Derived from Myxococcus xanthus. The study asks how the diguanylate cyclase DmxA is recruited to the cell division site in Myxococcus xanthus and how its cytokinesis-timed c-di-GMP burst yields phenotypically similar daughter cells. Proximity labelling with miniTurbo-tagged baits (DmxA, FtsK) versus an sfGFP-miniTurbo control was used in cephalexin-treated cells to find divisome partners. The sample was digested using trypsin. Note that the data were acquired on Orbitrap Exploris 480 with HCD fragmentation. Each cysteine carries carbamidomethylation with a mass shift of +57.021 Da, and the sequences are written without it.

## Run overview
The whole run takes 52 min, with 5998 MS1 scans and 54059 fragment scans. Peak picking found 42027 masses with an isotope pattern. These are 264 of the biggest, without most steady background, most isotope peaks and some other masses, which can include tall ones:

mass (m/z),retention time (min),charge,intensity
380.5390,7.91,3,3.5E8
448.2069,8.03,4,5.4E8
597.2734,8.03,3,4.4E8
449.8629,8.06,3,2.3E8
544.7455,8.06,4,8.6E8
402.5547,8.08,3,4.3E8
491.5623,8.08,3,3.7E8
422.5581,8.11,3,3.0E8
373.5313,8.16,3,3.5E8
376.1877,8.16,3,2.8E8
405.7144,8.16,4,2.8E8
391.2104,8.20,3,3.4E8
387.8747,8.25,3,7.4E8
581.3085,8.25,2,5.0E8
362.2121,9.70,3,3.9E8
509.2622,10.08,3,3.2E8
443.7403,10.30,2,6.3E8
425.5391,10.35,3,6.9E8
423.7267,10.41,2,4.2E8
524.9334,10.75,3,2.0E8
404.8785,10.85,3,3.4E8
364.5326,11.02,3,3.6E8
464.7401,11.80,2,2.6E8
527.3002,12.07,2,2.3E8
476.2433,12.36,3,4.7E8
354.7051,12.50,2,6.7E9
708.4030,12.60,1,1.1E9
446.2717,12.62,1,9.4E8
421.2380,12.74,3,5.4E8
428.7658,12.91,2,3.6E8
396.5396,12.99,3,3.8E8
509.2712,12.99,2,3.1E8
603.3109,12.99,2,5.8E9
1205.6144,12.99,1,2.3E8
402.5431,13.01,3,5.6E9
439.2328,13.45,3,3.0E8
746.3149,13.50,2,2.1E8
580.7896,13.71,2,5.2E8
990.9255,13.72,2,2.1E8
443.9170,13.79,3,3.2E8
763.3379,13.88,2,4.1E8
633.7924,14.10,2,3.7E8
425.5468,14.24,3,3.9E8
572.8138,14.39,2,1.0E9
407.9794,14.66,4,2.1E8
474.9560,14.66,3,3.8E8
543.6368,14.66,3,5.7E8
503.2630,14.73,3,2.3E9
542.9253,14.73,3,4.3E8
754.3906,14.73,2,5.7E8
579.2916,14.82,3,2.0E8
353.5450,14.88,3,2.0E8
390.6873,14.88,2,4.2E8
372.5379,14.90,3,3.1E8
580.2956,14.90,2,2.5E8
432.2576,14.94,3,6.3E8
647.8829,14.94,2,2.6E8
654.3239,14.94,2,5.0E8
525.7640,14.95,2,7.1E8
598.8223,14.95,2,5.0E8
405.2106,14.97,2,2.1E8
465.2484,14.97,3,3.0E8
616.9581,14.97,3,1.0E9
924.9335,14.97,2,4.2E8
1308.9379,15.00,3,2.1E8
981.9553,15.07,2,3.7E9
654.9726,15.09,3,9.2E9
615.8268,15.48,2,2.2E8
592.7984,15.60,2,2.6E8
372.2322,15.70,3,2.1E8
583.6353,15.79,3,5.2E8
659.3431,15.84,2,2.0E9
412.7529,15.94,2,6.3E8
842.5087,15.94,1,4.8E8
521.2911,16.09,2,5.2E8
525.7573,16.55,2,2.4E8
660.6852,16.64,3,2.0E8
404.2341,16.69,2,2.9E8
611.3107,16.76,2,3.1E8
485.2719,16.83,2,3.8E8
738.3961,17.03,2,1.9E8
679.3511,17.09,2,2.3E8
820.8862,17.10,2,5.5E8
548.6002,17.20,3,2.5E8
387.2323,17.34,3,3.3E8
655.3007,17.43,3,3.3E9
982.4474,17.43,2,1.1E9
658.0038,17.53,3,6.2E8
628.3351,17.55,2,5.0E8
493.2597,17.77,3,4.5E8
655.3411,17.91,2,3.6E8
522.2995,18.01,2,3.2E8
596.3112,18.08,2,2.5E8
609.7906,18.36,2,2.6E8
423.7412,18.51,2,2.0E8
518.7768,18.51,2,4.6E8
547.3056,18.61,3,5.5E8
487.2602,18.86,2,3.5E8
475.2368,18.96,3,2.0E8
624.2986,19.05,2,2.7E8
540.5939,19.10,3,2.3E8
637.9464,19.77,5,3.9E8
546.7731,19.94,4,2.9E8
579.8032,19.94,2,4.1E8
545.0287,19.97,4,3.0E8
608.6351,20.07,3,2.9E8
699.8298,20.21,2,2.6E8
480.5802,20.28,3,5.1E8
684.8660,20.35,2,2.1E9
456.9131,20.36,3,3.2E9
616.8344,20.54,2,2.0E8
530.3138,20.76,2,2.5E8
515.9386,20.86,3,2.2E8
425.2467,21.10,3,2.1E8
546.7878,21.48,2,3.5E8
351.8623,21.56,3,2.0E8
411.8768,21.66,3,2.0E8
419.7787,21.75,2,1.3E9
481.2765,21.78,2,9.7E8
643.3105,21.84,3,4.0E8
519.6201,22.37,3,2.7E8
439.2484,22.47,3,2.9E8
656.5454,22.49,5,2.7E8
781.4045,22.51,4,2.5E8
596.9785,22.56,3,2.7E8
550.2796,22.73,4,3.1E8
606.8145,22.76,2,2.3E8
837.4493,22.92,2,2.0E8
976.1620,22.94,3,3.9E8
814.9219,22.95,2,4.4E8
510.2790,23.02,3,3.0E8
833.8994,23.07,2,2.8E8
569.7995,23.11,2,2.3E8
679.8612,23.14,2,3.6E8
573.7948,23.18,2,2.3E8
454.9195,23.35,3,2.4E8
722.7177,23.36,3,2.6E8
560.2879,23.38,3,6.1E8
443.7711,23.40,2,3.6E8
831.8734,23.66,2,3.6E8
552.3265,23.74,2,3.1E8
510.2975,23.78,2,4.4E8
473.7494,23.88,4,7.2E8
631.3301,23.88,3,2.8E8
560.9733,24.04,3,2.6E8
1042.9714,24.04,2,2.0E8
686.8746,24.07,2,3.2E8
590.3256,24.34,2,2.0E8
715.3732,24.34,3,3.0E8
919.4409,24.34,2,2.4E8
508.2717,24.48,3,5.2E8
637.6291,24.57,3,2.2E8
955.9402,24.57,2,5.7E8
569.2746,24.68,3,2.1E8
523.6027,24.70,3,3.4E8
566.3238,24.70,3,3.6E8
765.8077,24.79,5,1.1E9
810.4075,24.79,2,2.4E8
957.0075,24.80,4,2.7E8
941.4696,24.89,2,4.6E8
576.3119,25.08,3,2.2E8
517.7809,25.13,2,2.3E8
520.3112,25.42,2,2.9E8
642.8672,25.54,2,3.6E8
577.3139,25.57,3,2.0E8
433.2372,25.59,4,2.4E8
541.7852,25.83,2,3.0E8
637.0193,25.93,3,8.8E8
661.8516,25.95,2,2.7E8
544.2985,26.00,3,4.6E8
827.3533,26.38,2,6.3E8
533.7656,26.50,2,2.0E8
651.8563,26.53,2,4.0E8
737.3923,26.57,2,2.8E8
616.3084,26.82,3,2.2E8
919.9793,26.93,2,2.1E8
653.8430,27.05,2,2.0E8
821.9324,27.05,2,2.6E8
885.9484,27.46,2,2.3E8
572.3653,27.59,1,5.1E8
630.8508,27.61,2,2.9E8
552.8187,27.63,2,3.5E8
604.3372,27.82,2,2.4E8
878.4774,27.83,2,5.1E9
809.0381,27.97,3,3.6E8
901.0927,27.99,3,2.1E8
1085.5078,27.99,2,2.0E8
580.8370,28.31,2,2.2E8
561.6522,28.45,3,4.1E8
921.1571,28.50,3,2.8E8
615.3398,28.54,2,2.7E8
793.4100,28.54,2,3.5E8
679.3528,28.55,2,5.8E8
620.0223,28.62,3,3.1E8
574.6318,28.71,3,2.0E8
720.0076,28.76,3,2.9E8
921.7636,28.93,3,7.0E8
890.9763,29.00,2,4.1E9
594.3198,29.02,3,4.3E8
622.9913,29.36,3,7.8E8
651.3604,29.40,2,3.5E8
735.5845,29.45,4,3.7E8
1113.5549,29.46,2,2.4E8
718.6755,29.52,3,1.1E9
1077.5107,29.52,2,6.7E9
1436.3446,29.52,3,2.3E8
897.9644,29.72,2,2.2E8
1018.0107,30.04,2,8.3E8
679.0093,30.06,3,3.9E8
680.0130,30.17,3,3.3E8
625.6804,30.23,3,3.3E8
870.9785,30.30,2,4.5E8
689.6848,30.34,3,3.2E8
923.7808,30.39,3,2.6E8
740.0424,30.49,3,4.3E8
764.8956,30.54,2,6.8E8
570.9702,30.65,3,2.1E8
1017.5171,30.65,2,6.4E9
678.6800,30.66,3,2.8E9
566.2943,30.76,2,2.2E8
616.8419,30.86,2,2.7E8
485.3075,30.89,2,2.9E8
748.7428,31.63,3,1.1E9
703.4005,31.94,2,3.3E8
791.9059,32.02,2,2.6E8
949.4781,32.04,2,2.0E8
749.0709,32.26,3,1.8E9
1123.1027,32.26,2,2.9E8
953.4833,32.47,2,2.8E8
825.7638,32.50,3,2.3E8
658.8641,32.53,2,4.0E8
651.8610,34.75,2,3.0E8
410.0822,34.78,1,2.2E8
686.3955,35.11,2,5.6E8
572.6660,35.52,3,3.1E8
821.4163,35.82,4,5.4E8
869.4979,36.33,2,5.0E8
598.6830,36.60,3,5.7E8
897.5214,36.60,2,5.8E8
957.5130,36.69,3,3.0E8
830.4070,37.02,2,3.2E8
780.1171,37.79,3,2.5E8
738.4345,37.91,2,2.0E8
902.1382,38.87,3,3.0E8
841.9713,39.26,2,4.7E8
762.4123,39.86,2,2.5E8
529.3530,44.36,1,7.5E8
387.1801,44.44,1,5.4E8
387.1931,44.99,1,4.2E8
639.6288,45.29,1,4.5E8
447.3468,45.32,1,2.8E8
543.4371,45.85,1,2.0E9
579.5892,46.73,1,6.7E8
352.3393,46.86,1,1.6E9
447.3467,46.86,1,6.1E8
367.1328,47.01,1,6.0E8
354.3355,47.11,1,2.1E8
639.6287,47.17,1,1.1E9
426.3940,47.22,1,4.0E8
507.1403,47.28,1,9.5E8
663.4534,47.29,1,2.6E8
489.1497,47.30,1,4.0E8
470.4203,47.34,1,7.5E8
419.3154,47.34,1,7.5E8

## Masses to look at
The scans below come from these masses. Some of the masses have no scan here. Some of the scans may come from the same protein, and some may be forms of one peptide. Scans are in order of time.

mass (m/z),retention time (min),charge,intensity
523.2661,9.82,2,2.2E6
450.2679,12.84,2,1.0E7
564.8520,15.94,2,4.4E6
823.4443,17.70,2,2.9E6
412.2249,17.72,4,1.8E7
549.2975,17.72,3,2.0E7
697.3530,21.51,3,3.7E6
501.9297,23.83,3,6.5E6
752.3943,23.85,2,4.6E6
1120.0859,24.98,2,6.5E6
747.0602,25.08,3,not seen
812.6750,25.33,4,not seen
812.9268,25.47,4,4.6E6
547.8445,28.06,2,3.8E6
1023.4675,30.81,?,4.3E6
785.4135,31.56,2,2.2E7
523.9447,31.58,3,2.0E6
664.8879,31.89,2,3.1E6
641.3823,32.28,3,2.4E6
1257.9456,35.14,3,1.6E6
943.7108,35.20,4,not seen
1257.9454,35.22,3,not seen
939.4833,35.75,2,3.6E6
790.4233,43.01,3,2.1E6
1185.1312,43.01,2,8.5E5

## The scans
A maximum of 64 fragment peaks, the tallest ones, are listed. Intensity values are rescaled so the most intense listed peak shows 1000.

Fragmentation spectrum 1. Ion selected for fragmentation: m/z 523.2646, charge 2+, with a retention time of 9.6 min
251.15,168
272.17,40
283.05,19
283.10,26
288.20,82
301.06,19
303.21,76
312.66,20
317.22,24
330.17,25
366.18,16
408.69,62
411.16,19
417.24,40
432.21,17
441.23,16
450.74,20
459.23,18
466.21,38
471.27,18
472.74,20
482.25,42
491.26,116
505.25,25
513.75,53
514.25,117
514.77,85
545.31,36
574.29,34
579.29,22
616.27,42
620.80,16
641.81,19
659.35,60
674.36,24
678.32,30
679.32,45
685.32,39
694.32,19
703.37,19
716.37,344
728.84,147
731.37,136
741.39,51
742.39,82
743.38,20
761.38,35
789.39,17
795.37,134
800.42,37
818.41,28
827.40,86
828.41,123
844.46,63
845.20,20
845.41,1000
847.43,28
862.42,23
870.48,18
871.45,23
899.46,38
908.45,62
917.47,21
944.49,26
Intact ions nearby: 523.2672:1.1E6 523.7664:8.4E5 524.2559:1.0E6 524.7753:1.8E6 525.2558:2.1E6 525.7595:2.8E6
Hits:
1. TVEGNQELR (0.99)
Marked peaks:
- 288.20: y2
- 330.17: b3
- 417.24: y3
- 472.74: y8^2
- 545.31: y4
- 659.35: y5
- 716.37: y6
- 827.40: y7-H2O
- 845.41: y7
- 944.49: y8

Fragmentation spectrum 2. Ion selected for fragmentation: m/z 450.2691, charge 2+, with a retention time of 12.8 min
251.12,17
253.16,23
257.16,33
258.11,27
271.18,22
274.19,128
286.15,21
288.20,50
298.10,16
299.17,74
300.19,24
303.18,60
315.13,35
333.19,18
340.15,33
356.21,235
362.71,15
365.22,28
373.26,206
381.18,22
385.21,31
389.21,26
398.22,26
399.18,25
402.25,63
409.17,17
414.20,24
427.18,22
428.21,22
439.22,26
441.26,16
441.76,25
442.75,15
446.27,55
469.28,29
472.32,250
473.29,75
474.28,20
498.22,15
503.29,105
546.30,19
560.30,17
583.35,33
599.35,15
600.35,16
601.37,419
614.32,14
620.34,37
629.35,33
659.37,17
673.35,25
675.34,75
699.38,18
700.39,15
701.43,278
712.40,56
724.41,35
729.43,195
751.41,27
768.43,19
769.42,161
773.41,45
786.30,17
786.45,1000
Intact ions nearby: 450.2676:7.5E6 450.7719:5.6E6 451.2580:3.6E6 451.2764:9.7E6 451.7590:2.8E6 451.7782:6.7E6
Hits:
1. IGQEVVVR (0.99)
Marked peaks:
- 257.16: y2-NH3
- 258.11: QE internal
- 271.18: a3
- 274.19: y2
- 299.17: b3
- 315.13: GQE internal
- 356.21: y6-H2O^2
- 373.26: y3
- 385.21: y7-NH3^2
- 414.20: GQEV internal
- 441.76: p-NH3^2
- 472.32: y4
- 583.35: y5-H2O
- 601.37: y5
- 712.40: y6-NH3
- 729.43: y6
- 768.43: y7-H2O
- 769.42: y7-NH3
- 786.45: y7

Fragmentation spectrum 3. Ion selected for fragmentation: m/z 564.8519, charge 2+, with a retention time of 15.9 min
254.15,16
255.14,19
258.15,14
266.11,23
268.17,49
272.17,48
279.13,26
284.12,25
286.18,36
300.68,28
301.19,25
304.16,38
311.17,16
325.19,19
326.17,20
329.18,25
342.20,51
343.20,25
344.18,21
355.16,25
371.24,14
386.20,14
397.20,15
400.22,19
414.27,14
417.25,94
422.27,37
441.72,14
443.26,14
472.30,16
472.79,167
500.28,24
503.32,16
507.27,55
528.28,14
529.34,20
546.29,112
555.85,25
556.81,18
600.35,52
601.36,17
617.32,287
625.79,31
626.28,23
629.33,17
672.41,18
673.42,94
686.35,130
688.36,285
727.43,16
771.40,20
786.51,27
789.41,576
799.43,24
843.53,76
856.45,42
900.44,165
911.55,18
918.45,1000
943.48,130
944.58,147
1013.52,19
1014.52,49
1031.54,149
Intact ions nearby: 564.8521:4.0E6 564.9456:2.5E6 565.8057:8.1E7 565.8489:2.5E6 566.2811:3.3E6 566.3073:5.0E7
Hits: unknown
Part of the spectrum fits: VLETAAELER (2+, m/z 565.81): y2 304.16, b3 342.20, y3 417.25, y4 546.29, y5 617.32, y6 688.36, y7 789.41, y8 918.45, y9 1031.54

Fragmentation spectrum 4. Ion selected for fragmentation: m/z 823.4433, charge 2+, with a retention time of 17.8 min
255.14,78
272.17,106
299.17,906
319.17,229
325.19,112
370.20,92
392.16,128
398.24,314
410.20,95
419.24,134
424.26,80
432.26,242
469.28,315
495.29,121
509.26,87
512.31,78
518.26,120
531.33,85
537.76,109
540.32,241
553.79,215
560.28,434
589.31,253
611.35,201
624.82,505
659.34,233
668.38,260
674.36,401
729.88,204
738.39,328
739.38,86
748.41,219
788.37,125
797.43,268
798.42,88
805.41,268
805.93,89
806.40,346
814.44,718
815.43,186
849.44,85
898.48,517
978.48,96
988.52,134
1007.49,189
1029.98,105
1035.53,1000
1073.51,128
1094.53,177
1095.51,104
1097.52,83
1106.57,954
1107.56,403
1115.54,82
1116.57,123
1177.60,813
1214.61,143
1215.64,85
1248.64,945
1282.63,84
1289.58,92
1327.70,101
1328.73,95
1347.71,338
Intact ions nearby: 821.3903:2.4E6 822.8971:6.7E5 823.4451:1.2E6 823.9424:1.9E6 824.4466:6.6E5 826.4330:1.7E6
Hits:
1. GLQVAAAHTEHVLGSR (0.99)
Marked peaks:
- 299.17: b3
- 319.17: y3
- 398.24: b4
- 432.26: y4
- 469.28: b5
- 509.26: y9-H2O^2
- 518.26: y9^2
- 531.33: y5
- 540.32: b6
- 553.79: y10^2
- 589.31: y11^2
- 611.35: b7
- 624.82: y12^2
- 668.38: y6
- 674.36: y13^2
- 729.88: y14-NH3^2
- 738.39: y14^2
- 748.41: b8
- 797.43: y7
- 814.44: p-H2O^2
- 849.44: b9
- 898.48: y8
- 978.48: b10
- 1035.53: y9
- 1106.57: y10
- 1115.54: b11
- 1177.60: y11
- 1214.61: b12
- 1248.64: y12
- 1327.70: b13
- 1347.71: y13

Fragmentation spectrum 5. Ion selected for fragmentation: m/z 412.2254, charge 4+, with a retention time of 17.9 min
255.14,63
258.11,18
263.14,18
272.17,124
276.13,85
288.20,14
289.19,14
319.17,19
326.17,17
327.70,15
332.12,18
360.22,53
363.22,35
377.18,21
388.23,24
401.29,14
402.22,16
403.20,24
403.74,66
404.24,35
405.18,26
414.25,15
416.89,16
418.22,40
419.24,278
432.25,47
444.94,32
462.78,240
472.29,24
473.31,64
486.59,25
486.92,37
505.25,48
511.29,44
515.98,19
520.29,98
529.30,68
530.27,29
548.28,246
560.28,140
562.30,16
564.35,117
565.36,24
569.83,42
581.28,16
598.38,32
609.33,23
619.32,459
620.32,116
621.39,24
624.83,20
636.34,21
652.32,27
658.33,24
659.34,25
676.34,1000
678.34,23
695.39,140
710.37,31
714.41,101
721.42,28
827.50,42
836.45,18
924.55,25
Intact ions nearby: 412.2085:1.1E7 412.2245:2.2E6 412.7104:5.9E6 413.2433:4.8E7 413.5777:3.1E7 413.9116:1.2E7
Same neutral mass as scan 4, in a different charge state and at about the same time. The peaks in common include scan 4's y3, y4 and y12^2.
Hits:
1. GLQVAAAHTEHVLGSR (0.60)
2. none of these (0.40)
Marked peaks:
- 319.17: y3
- 414.25: y4-H2O
- 416.89: y12^3
- 432.25: y4
- 624.83: y12^2
Apparently also in the isolation window: FGAEFPR (2+, m/z 412.21): y2 272.17, b3 276.13, b4 405.18, y3 419.24, y4 548.28, y5 619.32, y6 676.34

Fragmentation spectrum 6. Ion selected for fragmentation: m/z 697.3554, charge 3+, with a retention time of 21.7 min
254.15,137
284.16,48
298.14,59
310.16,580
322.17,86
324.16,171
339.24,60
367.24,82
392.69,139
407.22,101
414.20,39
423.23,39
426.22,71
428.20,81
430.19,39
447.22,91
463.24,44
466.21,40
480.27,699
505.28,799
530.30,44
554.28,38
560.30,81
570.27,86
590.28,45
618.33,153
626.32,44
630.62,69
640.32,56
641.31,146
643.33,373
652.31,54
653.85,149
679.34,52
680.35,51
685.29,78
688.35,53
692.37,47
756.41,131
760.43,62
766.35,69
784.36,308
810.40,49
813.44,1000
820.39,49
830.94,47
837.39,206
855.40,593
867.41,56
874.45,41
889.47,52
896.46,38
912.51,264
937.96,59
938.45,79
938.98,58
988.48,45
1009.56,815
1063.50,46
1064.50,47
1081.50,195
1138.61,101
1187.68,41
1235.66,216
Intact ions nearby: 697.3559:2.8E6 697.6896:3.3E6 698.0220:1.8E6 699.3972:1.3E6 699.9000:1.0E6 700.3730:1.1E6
Hits:
1. VDSQK(bio)APEPVGLYPHAR (0.90)
Marked peaks:
- 254.15: PVG internal
- 298.14: APE internal
- 322.17: y5^2
- 324.16: PEP internal
- 392.69: b5^2
- 407.22: y7^2
- 423.23: PEPV internal
- 426.22: K(bio)A internal
- 428.20: b6^2
- 463.24: y4-NH3
- 480.27: y4
- 505.28: y9^2
- 530.30: PVGLY internal
- 570.27: SQK(bio) internal
- 618.33: y11^2
- 641.31: SQK(bio)A internal
- 643.33: y5
- 652.31: K(bio)APE internal
- 653.85: y12^2
- 756.41: y6
- 766.35: b5-H2O
- 784.36: b5
- 813.44: y7
- 830.94: y13^2
- 837.39: b6-H2O
- 855.40: b6
- 912.51: y8
- 1009.56: y9
- 1081.50: b8
- 1138.61: y10
- 1235.66: y11

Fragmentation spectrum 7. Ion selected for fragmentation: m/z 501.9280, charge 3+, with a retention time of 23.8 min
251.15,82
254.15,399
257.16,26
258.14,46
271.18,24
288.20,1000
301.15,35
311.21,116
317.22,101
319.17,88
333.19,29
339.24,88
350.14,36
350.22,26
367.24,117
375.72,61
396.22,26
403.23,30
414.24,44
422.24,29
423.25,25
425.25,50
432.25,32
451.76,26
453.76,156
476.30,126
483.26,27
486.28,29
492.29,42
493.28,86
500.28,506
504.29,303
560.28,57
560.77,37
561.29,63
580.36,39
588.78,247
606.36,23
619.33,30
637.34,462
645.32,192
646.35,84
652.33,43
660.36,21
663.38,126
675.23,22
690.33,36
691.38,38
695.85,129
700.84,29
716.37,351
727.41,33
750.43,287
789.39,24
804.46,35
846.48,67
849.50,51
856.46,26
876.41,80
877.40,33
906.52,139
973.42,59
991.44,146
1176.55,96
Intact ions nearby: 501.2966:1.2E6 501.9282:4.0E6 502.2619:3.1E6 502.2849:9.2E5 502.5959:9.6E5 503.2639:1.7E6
Hits:
1. LTIGKDWEEDIGK (0.99)
Marked peaks:
- 301.15: GKD internal
- 317.22: y3
- 367.24: b4-H2O
- 414.24: y4-H2O
- 432.25: y4
- 561.29: y5
- 588.78: y10^2
- 645.32: y11^2
- 690.33: y6
- 695.85: y12^2
- 876.41: y7
- 973.42: y8-H2O
- 991.44: y8
- 1176.55: y10

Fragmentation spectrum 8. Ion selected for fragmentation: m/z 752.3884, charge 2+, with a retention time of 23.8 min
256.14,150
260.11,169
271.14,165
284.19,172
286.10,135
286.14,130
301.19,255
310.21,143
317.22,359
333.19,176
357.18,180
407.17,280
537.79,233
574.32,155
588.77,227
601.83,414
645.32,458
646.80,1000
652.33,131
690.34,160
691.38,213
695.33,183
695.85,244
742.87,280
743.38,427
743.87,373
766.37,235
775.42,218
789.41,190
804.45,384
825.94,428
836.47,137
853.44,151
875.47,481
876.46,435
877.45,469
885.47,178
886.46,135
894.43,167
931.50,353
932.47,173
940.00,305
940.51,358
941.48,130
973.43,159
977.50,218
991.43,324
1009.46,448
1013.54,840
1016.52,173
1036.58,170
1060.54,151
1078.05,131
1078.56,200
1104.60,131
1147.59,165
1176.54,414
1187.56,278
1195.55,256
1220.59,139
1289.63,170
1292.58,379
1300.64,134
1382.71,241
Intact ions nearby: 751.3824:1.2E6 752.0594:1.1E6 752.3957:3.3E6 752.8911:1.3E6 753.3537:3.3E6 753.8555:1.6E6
Same neutral mass as scan 7, at another charge and at about the same time. Shared peaks include that scan's y3, y6, y8, y10, y10^2, y11^2 and y12^2.
Hits:
1. LTIGKDWEEDIGK (0.99)
Marked peaks:
- 286.14: DIG internal
- 310.21: b3-H2O
- 317.22: y3
- 588.77: y10^2
- 645.32: y11^2
- 690.34: y6
- 695.85: y12^2
- 743.38: p-H2O^2
- 743.87: p-NH3^2
- 973.43: y8-H2O
- 991.43: y8
- 1176.54: y10
- 1187.56: b10
- 1289.63: y11
- 1300.64: b11

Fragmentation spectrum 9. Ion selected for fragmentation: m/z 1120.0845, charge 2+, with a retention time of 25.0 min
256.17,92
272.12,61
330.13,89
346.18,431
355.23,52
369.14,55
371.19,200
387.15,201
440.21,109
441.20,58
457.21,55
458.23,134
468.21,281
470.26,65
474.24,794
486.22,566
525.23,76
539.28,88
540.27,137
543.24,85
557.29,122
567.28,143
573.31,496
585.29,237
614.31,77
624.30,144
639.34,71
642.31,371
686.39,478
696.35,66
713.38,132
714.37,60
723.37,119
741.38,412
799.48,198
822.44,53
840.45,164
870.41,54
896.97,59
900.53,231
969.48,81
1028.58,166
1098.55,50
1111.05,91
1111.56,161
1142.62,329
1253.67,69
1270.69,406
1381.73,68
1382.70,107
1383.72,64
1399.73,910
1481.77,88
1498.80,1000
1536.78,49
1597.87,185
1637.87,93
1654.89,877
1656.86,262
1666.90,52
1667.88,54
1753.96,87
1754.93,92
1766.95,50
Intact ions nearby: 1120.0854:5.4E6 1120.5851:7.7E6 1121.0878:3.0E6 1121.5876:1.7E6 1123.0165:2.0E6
Hits:
1. VGVDDVGVVEQNQTLLVQGNR (0.99)
Marked peaks:
- 256.17: b3
- 272.12: GVD internal
- 330.13: VDD internal
- 346.18: y3
- 355.23: VGVV internal
- 371.19: b4
- 387.15: GVDD internal
- 457.21: y4-NH3
- 458.23: a5
- 468.21: b5-H2O
- 474.24: y4
- 486.22: b5
- 557.29: a6
- 567.28: b6-H2O
- 573.31: y5
- 585.29: b6
- 614.31: a7
- 624.30: b7-H2O
- 642.31: b7
- 686.39: y6
- 713.38: a8
- 723.37: b8-H2O
- 741.38: b8
- 799.48: y7
- 822.44: b9-H2O
- 840.45: b9
- 900.53: y8
- 969.48: b10
- 1028.58: y9
- 1142.62: y10
- 1253.67: y11-NH3
- 1270.69: y11
- 1381.73: y12-H2O
- 1382.70: y12-NH3
- 1399.73: y12
- 1481.77: y13-NH3
- 1498.80: y13
- 1597.87: y14
- 1637.87: y15-NH3
- 1654.89: y15
- 1753.96: y16

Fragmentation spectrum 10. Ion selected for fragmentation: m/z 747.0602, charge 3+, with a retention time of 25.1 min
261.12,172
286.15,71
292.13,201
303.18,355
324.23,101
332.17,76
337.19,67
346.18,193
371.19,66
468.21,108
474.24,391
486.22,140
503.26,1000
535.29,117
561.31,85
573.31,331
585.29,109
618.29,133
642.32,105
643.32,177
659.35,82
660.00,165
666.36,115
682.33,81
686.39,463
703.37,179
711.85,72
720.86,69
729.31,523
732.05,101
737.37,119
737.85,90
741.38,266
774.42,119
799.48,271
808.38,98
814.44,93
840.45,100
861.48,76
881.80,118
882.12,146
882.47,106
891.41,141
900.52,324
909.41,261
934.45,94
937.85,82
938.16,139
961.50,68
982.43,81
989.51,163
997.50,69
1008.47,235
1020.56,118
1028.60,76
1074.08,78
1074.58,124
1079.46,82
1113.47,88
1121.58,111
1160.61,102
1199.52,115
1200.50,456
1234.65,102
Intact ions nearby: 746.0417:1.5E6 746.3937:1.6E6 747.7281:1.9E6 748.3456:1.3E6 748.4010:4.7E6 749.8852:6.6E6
Same neutral mass as scan 9, in a different charge state and at about the same time. The peaks in common include that scan's b9, y3, y4, y5, y6, y7, y8 and y9.
Hits:
1. VGVDDVGVVEQNQTLLVQGNR (0.99)
Marked peaks:
- 346.18: y3
- 371.19: b4
- 468.21: b5-H2O
- 474.24: y4
- 486.22: b5
- 573.31: y5
- 585.29: b6
- 642.32: b7
- 686.39: y6
- 741.38: b8
- 799.48: y7
- 840.45: b9
- 900.52: y8
- 1028.60: y9

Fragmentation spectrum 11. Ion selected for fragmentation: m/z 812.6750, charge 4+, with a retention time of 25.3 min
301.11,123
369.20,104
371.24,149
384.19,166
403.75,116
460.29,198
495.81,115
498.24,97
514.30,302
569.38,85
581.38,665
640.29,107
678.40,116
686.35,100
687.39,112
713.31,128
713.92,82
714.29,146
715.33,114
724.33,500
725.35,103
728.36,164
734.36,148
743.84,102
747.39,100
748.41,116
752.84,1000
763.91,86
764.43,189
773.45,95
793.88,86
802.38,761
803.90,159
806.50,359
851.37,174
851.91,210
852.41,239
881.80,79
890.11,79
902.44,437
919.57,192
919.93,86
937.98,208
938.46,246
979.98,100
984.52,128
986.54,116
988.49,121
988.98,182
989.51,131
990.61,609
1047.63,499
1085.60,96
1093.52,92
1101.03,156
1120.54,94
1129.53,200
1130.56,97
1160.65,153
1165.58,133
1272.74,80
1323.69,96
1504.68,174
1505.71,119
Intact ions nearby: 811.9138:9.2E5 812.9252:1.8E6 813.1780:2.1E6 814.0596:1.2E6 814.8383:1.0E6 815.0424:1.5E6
Hits:
1. RLTPLPQLAGPQTATVVGPAGEEIHTDEHGR (0.99)
Marked peaks:
- 369.20: y3
- 371.24: b3
- 384.19: GPQT internal
- 403.75: b7^2
- 460.29: b8^2
- 495.81: b9^2
- 498.24: y4
- 581.38: b5
- 640.29: y11^2
- 678.40: b13-H2O^2
- 687.39: b13^2
- 713.92: b14-H2O^2
- 715.33: y13-H2O^2
- 724.33: y13^2
- 734.36: y21^3
- 743.84: y14-H2O^2
- 752.84: y14^2
- 764.43: b15-H2O^2
- 773.45: b15^2
- 793.88: y15-NH3^2
- 802.38: y15^2
- 806.50: b7
- 851.37: y7
- 851.91: y16^2
- 852.41: y16^2+i
- 902.44: y17^2
- 919.57: b8
- 979.98: y19-NH3^2
- 988.49: y19^2
- 988.98: y19^2+i
- 990.61: b9
- 1047.63: b10
- 1093.52: y9
- 1101.03: y21^2
- 1120.54: y22-H2O^2
- 1129.53: y22^2
- 1272.74: b12
- 1504.68: y14

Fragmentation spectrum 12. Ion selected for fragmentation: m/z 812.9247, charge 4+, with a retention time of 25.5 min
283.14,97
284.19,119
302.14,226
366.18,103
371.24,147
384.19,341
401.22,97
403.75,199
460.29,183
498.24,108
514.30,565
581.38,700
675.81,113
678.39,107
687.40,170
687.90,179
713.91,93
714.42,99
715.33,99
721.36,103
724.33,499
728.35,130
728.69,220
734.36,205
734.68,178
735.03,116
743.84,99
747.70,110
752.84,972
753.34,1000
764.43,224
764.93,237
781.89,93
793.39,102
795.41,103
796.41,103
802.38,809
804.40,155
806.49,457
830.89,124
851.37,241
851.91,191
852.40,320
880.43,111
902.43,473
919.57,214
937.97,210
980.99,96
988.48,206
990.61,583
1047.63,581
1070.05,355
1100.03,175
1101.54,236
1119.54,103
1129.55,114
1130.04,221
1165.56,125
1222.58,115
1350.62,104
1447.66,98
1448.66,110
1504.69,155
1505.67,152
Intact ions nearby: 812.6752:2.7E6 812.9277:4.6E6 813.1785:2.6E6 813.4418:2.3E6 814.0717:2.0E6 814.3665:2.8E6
Hits:
1. RLTPLPQLAGPQTATVVGPAGEEIHTDEHGR via the M+1 peak (0.80)
2. RLTPLPQLAGPQ(deam)TATVVGPAGEEIHTDEHGR (0.10)
The 1 Da shift has two readings: isotope or deamidation.
Marked peaks (best match):
- 283.14: GPQ internal
- 371.24: b3
- 384.19: GPQT internal
- 403.75: b7^2
- 460.29: b8^2
- 498.24: y4
- 581.38: b5
- 675.81: y12^2
- 678.39: b13-H2O^2
- 687.40: b13^2
- 687.90: b13^2+i
- 713.91: b14-H2O^2
- 714.42: b14-NH3^2
- 715.33: y13-H2O^2
- 724.33: y13^2
- 734.36: y21^3
- 743.84: y14-H2O^2
- 752.84: y14^2
- 753.34: y14^2+i
- 764.43: b15-H2O^2
- 764.93: b15-NH3^2
- 802.38: y15^2
- 806.49: b7
- 851.37: y7
- 851.91: y16^2
- 902.43: y17^2
- 919.57: b8
- 937.97: y18^2
- 988.48: y19^2
- 990.61: b9
- 1047.63: b10
- 1129.55: y22^2
- 1130.04: y22^2+i
- 1350.62: y12
- 1447.66: y13
- 1448.66: y13+i
- 1504.69: y14

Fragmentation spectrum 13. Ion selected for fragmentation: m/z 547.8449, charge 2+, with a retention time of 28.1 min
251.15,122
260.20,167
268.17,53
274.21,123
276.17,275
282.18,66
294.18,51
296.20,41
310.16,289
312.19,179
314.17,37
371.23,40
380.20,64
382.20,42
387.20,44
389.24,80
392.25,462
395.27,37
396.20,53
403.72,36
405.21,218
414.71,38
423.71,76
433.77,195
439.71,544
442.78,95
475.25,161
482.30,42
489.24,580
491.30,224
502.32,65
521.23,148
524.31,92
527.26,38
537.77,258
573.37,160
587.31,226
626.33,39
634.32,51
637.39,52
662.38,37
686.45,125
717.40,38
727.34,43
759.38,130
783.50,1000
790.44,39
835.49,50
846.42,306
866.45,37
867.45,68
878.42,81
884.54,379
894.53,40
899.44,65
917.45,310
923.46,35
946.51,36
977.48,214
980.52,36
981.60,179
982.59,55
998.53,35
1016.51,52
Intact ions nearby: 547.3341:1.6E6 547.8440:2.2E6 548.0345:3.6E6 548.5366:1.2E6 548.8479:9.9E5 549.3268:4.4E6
Hits:
1. LPTPIAIELK (0.99)
Marked peaks:
- 260.20: y2
- 282.18: PIA internal
- 294.18: b3-H2O
- 312.19: b3
- 314.17: AIE internal
- 371.23: y3-H2O
- 389.24: y3
- 392.25: y7^2
- 395.27: PIAI internal
- 433.77: y8-H2O^2
- 442.78: y8^2
- 482.30: y9-H2O^2
- 491.30: y9^2
- 502.32: y4
- 524.31: PIAIE internal
- 637.39: PIAIEL internal
- 686.45: y6
- 783.50: y7
- 835.49: b8
- 884.54: y8
- 981.60: y9

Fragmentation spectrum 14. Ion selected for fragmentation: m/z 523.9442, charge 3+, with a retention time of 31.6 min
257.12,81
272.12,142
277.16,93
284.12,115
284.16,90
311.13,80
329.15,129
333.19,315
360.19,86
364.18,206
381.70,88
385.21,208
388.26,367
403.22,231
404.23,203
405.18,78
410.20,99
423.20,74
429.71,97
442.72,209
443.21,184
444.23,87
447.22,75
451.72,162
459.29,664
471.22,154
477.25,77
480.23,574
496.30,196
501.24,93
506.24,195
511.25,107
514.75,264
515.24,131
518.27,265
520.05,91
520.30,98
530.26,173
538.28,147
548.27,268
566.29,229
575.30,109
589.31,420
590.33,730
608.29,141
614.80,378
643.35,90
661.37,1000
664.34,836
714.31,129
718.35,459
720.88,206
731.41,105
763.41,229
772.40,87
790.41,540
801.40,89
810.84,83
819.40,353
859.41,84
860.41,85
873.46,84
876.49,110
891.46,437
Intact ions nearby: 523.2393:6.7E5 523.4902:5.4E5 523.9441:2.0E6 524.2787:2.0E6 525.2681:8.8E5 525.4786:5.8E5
Hits:
1. TTSLYITEAMAGLAK (0.99)
Marked peaks:
- 272.12: b3-H2O
- 364.18: SLY internal
- 385.21: b4-H2O
- 388.26: y4
- 403.22: b4
- 459.29: y5
- 518.27: p-NH3^3
- 548.27: b5-H2O
- 566.29: b5
- 575.30: y11-H2O^2
- 590.33: y6
- 661.37: y7
- 772.40: y8-H2O
- 790.41: y8
- 873.46: y9-H2O
- 891.46: y9

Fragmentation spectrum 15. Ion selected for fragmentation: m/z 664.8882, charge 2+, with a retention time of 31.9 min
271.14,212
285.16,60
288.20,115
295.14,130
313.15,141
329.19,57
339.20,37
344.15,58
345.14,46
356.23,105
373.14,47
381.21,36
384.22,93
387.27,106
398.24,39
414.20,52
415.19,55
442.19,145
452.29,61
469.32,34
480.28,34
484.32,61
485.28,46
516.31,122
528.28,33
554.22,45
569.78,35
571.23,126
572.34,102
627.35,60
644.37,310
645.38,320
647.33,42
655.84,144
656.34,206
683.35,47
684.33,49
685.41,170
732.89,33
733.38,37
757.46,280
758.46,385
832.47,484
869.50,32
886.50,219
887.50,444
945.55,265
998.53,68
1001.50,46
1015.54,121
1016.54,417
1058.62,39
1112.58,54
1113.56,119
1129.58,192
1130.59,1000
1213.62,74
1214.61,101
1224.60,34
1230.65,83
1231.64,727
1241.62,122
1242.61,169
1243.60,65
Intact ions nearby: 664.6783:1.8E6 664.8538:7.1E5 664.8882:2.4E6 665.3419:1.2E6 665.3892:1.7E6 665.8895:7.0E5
Hits:
1. VGNLLFLSGVGPR (0.99)
Marked peaks:
- 271.14: b3
- 285.16: GNL internal
- 329.19: y3
- 356.23: a4
- 384.22: b4
- 480.28: b5-NH3
- 485.28: y5
- 627.35: b6-NH3
- 644.37: b6
- 685.41: y7
- 757.46: b7
- 832.47: y8
- 945.55: y9
- 1058.62: y10

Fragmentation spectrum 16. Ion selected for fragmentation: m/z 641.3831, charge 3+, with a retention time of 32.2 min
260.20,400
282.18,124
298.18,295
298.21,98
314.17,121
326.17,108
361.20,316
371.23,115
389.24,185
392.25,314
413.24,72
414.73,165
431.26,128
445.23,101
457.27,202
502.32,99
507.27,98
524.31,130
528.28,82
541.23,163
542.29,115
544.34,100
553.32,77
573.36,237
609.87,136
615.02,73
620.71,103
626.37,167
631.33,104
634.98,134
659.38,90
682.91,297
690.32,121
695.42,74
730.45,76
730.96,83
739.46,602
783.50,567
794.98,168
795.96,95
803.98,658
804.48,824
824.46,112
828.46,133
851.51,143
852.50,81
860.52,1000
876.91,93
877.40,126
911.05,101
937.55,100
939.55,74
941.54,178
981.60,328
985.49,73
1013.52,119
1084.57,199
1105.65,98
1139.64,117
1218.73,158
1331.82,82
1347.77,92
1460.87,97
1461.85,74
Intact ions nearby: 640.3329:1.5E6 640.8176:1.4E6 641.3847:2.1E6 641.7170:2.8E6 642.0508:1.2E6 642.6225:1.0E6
Relative to scan 13, the neutral mass is about 827.45 Da heavier. Shared peaks include scan 13's y2, y3, y4, y7, y7^2 and y9. Moved by the same mass: that scan's b3 to 1139.64 (b10 here).
Hits:
1. TTLEINRLPTPIAIELK (0.99)
Marked peaks:
- 260.20: y2
- 282.18: PIA internal
- 298.18: b3-H2O
- 298.21: IAI internal
- 314.17: AIE internal
- 371.23: y3-H2O
- 389.24: y3
- 392.25: y7^2
- 414.73: b7^2
- 445.23: b4
- 502.32: y4
- 524.31: PIAIE internal
- 573.36: y5
- 682.91: y12^2
- 730.45: y13-H2O^2
- 730.96: y13-H2O^2+i
- 739.46: y13^2
- 783.50: y7
- 794.98: y14-H2O^2
- 803.98: y14^2
- 804.48: y14^2+i
- 828.46: b7
- 851.51: y15-H2O^2
- 860.52: y15^2
- 911.05: y16^2
- 941.54: b8
- 981.60: y9
- 1139.64: b10

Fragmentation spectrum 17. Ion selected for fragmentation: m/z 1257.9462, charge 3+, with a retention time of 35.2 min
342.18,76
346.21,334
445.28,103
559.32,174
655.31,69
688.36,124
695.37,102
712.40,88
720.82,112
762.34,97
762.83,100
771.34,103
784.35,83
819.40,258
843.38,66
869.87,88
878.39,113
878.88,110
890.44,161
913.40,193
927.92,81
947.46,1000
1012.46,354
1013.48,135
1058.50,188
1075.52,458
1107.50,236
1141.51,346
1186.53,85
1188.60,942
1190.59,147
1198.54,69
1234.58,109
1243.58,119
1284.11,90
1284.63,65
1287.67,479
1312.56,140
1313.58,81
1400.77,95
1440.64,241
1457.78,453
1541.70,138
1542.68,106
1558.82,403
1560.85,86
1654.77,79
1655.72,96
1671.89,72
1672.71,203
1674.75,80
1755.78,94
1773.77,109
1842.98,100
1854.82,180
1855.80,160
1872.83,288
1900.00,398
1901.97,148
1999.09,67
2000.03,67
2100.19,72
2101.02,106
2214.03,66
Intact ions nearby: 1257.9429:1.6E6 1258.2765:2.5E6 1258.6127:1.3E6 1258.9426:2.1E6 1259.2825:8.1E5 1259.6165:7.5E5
Hits:
1. TTLSHDEEVEGNQTMTVGGNLTGLVLQGAMENVGAAK (0.99)
Marked peaks:
- 342.18: GGNL internal
- 346.21: y4
- 445.28: y5
- 559.32: y6
- 655.31: b6
- 688.36: y7
- 720.82: b13^2
- 762.34: b14-H2O^2
- 762.83: b14-NH3^2
- 771.34: b14^2
- 784.35: b7
- 819.40: y8
- 878.39: b16-H2O^2
- 878.88: b16-NH3^2
- 890.44: y9
- 913.40: b8
- 927.92: b17-H2O^2
- 947.46: y10
- 1012.46: b9
- 1058.50: y11-NH3
- 1075.52: y11
- 1107.50: b21^2
- 1141.51: b10
- 1186.53: b23^2
- 1188.60: y12
- 1198.54: b11
- 1234.58: b24-NH3^2
- 1284.11: b25-NH3^2
- 1287.67: y13
- 1312.56: b12
- 1400.77: y14
- 1440.64: b13
- 1457.78: y15
- 1541.70: b14
- 1558.82: y16
- 1671.89: y17
- 1672.71: b15
- 1755.78: b16-H2O
- 1773.77: b16
- 1842.98: y19
- 1854.82: b17-H2O
- 1855.80: b17-NH3
- 1872.83: b17
- 1900.00: y20
- 1999.09: y21
- 2214.03: b21

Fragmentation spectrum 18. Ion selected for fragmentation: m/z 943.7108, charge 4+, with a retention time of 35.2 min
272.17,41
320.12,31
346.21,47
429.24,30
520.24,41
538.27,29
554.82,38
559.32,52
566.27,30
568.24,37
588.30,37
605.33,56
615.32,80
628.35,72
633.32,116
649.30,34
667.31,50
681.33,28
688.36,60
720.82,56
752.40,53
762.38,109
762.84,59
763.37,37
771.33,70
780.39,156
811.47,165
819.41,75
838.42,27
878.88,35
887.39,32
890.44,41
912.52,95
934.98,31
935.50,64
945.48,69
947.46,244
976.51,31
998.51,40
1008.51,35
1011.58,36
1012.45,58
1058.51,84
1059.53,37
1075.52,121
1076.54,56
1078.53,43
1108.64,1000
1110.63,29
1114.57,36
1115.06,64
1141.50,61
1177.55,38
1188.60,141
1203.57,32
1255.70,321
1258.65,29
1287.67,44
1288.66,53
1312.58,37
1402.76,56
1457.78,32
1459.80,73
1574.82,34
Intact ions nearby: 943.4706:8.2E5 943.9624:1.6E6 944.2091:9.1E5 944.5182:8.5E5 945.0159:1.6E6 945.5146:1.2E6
Same neutral mass as scan 17, at another charge and at about the same time. Shared peaks include that scan's y7, y8, y9, y10, y11, y12, y13 and y15.
Hits:
1. TTLSHDEEVEGNQTMTVGGNLTGLVLQGAMENVGAAK (0.90)
Marked peaks:
- 346.21: y4
- 538.27: y11^2
- 559.32: y6
- 688.36: y7
- 720.82: b13^2
- 771.33: b14^2
- 819.41: y8
- 878.88: b16-NH3^2
- 887.39: b16^2
- 890.44: y9
- 947.46: y10
- 1012.45: b9
- 1058.51: y11-NH3
- 1075.52: y11
- 1141.50: b10
- 1188.60: y12
- 1287.67: y13
- 1312.58: b12
- 1457.78: y15

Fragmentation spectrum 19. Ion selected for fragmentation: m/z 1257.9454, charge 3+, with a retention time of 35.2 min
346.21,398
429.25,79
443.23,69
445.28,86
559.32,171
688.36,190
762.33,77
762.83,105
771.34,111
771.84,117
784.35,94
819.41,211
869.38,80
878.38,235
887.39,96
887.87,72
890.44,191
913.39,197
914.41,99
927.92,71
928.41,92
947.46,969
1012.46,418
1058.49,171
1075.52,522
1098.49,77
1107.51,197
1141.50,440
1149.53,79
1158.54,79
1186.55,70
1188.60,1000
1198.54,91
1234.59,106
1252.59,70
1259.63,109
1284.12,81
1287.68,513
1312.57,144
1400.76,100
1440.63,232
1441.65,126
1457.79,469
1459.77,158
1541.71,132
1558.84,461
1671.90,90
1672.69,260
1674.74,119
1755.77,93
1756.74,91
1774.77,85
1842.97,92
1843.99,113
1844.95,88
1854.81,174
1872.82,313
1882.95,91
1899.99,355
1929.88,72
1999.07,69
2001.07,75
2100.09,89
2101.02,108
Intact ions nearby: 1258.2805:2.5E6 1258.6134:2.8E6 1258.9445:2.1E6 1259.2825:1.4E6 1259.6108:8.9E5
The same neutral mass as scan 18, in a different charge state and at about the same time. The peaks in common include scan 18's y7, y8, y9, y10, y11, y12, y13 and y15.
Hits:
1. TTLSHDEEVEGNQTMTVGGNLTGLVLQGAMENVGAAK (0.99)
Marked peaks:
- 346.21: y4
- 445.28: y5
- 559.32: y6
- 688.36: y7
- 762.33: b14-H2O^2
- 762.83: b14-NH3^2
- 771.34: b14^2
- 771.84: b14^2+i
- 784.35: b7
- 819.41: y8
- 878.38: b16-H2O^2
- 887.39: b16^2
- 890.44: y9
- 913.39: b8
- 927.92: b17-H2O^2
- 928.41: b17-NH3^2
- 947.46: y10
- 1012.46: b9
- 1058.49: y11-NH3
- 1075.52: y11
- 1098.49: b21-H2O^2
- 1107.51: b21^2
- 1141.50: b10
- 1149.53: b22-NH3^2
- 1186.55: b23^2
- 1188.60: y12
- 1198.54: b11
- 1234.59: b24-NH3^2
- 1284.12: b25-NH3^2
- 1287.68: y13
- 1312.57: b12
- 1400.76: y14
- 1440.63: b13
- 1457.79: y15
- 1558.84: y16
- 1671.90: y17
- 1672.69: b15
- 1755.77: b16-H2O
- 1756.74: b16-NH3
- 1842.97: y19
- 1843.99: y19+i
- 1854.81: b17-H2O
- 1872.82: b17
- 1882.95: y20-NH3
- 1899.99: y20
- 1929.88: b18
- 1999.07: y21
- 2100.09: y22

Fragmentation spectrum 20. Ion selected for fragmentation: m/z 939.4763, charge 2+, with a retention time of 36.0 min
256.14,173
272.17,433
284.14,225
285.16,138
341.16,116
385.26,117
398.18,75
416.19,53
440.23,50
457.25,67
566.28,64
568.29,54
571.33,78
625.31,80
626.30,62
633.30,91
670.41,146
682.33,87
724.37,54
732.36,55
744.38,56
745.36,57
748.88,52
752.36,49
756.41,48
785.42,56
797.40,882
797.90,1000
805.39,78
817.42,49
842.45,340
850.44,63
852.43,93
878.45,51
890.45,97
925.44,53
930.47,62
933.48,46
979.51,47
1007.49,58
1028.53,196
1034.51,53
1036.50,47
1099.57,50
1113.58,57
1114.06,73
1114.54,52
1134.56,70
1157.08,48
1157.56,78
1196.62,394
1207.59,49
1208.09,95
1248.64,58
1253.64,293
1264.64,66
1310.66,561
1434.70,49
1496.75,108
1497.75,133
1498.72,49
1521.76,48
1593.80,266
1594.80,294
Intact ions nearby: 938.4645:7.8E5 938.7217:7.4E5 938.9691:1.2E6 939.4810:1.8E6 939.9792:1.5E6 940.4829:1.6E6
Hits:
1. VGQPWGGPAWGDVWLPR (0.99)
Marked peaks:
- 256.14: PW-CO internal
- 272.17: y2
- 284.14: PW internal
- 285.16: b3
- 385.26: y3
- 398.18: PWGG internal
- 566.28: PWGGPA internal
- 568.29: b5
- 571.33: y4
- 625.31: b6
- 670.41: y5
- 682.33: b7
- 748.88: y13^2
- 785.42: y6
- 797.40: y14^2
- 797.90: y14^2+i
- 842.45: y7
- 852.43: y15-H2O^2
- 930.47: p-H2O^2
- 1028.53: y8
- 1036.50: b10
- 1099.57: y9
- 1196.62: y10
- 1253.64: y11
- 1310.66: y12
- 1496.75: y13
- 1497.75: y13+i
- 1593.80: y14
- 1594.80: y14+i

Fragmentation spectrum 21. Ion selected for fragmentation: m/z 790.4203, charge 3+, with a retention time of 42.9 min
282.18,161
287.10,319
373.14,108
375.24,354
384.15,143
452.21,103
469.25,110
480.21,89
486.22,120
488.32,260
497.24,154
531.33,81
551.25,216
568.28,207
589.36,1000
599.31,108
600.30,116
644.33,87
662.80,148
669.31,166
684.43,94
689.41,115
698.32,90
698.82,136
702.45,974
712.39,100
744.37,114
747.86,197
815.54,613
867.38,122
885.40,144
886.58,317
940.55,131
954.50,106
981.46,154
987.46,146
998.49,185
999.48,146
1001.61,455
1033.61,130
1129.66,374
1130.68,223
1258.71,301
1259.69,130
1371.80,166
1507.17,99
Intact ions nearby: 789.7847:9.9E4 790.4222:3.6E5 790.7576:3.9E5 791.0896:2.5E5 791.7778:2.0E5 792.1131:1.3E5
Hits:
1. DGNPIATSELLEQDALLTLSIR (0.99)
Marked peaks:
- 282.18: PIA internal
- 287.10: b3
- 373.14: EQD internal
- 375.24: y3
- 384.15: b4
- 480.21: b5-NH3
- 486.22: LEQD internal
- 488.32: y4
- 497.24: b5
- 551.25: b6-NH3
- 568.28: b6
- 589.36: y5
- 599.31: PIATSE internal
- 669.31: b7
- 702.45: y6
- 815.54: y7
- 867.38: b9-H2O
- 885.40: b9
- 886.58: y8
- 981.46: b10-NH3
- 998.49: b10
- 1001.61: y9
- 1129.66: y10
- 1258.71: y11
- 1371.80: y12

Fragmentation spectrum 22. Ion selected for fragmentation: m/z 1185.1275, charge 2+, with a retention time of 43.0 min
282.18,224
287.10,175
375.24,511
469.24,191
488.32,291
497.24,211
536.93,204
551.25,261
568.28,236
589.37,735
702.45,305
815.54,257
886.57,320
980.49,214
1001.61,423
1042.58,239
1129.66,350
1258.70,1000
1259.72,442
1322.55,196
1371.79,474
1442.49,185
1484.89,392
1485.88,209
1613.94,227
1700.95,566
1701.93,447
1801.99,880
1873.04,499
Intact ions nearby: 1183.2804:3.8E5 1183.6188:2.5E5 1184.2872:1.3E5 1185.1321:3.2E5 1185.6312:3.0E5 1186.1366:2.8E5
Same neutral mass as scan 21, at another charge and at about the same time. Recurring here: that scan's y5, y6, y7, y8, y9, y10, y11 and y12.
Hits:
1. DGNPIATSELLEQDALLTLSIR (0.99)
Marked peaks:
- 282.18: PIA internal
- 287.10: b3
- 375.24: y3
- 469.24: a5
- 488.32: y4
- 497.24: b5
- 551.25: b6-NH3
- 568.28: b6
- 589.37: y5
- 702.45: y6
- 815.54: y7
- 886.57: y8
- 1001.61: y9
- 1129.66: y10
- 1258.70: y11
- 1371.79: y12
- 1484.89: y13
- 1613.94: y14
- 1700.95: y15
- 1801.99: y16
- 1873.04: y17

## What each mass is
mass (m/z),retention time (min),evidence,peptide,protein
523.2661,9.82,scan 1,TVEGNQELR,Rhs element Vgr family protein (Q1D0W1)
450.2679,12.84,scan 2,IGQEVVVR,Rhs element Vgr family protein (Q1D0W1)
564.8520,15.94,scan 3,no label,-
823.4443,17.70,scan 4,GLQVAAAHTEHVLGSR,Rhs element Vgr family protein (Q1D0W1)
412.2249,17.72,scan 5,GLQVAAAHTEHVLGSR (uncertain),"Rhs element Vgr family protein (Q1D0W1), if the peptide is right"
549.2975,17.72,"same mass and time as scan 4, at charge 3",GLQVAAAHTEHVLGSR,Rhs element Vgr family protein (Q1D0W1)
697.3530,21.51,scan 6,VDSQK(bio)APEPVGLYPHAR,2-aminomuconate deaminase (A0AAE6FWS6)
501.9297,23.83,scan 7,LTIGKDWEEDIGK,Rhs element Vgr family protein (Q1D0W1)
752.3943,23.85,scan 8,LTIGKDWEEDIGK,Rhs element Vgr family protein (Q1D0W1)
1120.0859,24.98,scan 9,VGVDDVGVVEQNQTLLVQGNR,Rhs element Vgr family protein (Q1D0W1)
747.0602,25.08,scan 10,VGVDDVGVVEQNQTLLVQGNR,Rhs element Vgr family protein (Q1D0W1)
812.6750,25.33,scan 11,RLTPLPQLAGPQTATVVGPAGEEIHTDEHGR,Rhs element Vgr family protein (Q1D0W1)
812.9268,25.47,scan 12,RLTPLPQLAGPQTATVVGPAGEEIHTDEHGR via the M+1 peak (uncertain),Rhs element Vgr family protein (Q1D0W1)
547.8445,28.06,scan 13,LPTPIAIELK,2-aminomuconate deaminase (A0AAE6FWS6)
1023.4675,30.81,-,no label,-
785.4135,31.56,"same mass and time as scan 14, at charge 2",TTSLYITEAMAGLAK,Rhs element Vgr family protein (Q1D0W1)
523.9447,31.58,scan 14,TTSLYITEAMAGLAK,Rhs element Vgr family protein (Q1D0W1)
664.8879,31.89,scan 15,VGNLLFLSGVGPR,2-aminomuconate deaminase (A0AAE6FWS6)
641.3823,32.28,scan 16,TTLEINRLPTPIAIELK,2-aminomuconate deaminase (A0AAE6FWS6)
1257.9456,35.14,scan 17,TTLSHDEEVEGNQTMTVGGNLTGLVLQGAMENVGAAK,Rhs element Vgr family protein (Q1D0W1)
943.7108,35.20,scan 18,TTLSHDEEVEGNQTMTVGGNLTGLVLQGAMENVGAAK,Rhs element Vgr family protein (Q1D0W1)
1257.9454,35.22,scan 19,TTLSHDEEVEGNQTMTVGGNLTGLVLQGAMENVGAAK,Rhs element Vgr family protein (Q1D0W1)
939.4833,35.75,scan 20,VGQPWGGPAWGDVWLPR,Rhs element Vgr family protein (Q1D0W1)
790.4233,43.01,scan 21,DGNPIATSELLEQDALLTLSIR,Rhs element Vgr family protein (Q1D0W1)
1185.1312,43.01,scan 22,DGNPIATSELLEQDALLTLSIR,Rhs element Vgr family protein (Q1D0W1)

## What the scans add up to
- Scans 1, 2, 4, 7, 8, 9, 10, 11, 12, 14, 17, 18, 19, 20, 21 and 22: 10 peptides of Rhs element Vgr family protein (MXAN_5573, Q1D0W1). These scans cover residues 47-68, 360-390, 413-437, 532-561, 565-601, 626-641 and 667-694 of its 833 residues. Scan 5 may belong here too.
- Scans 6, 13, 15 and 16: 4 peptides of 2-aminomuconate deaminase (BHS09_04735, A0AAE6FWS6). These scans cover residues 8-24, 26-38 and 119-135 of its 143 residues.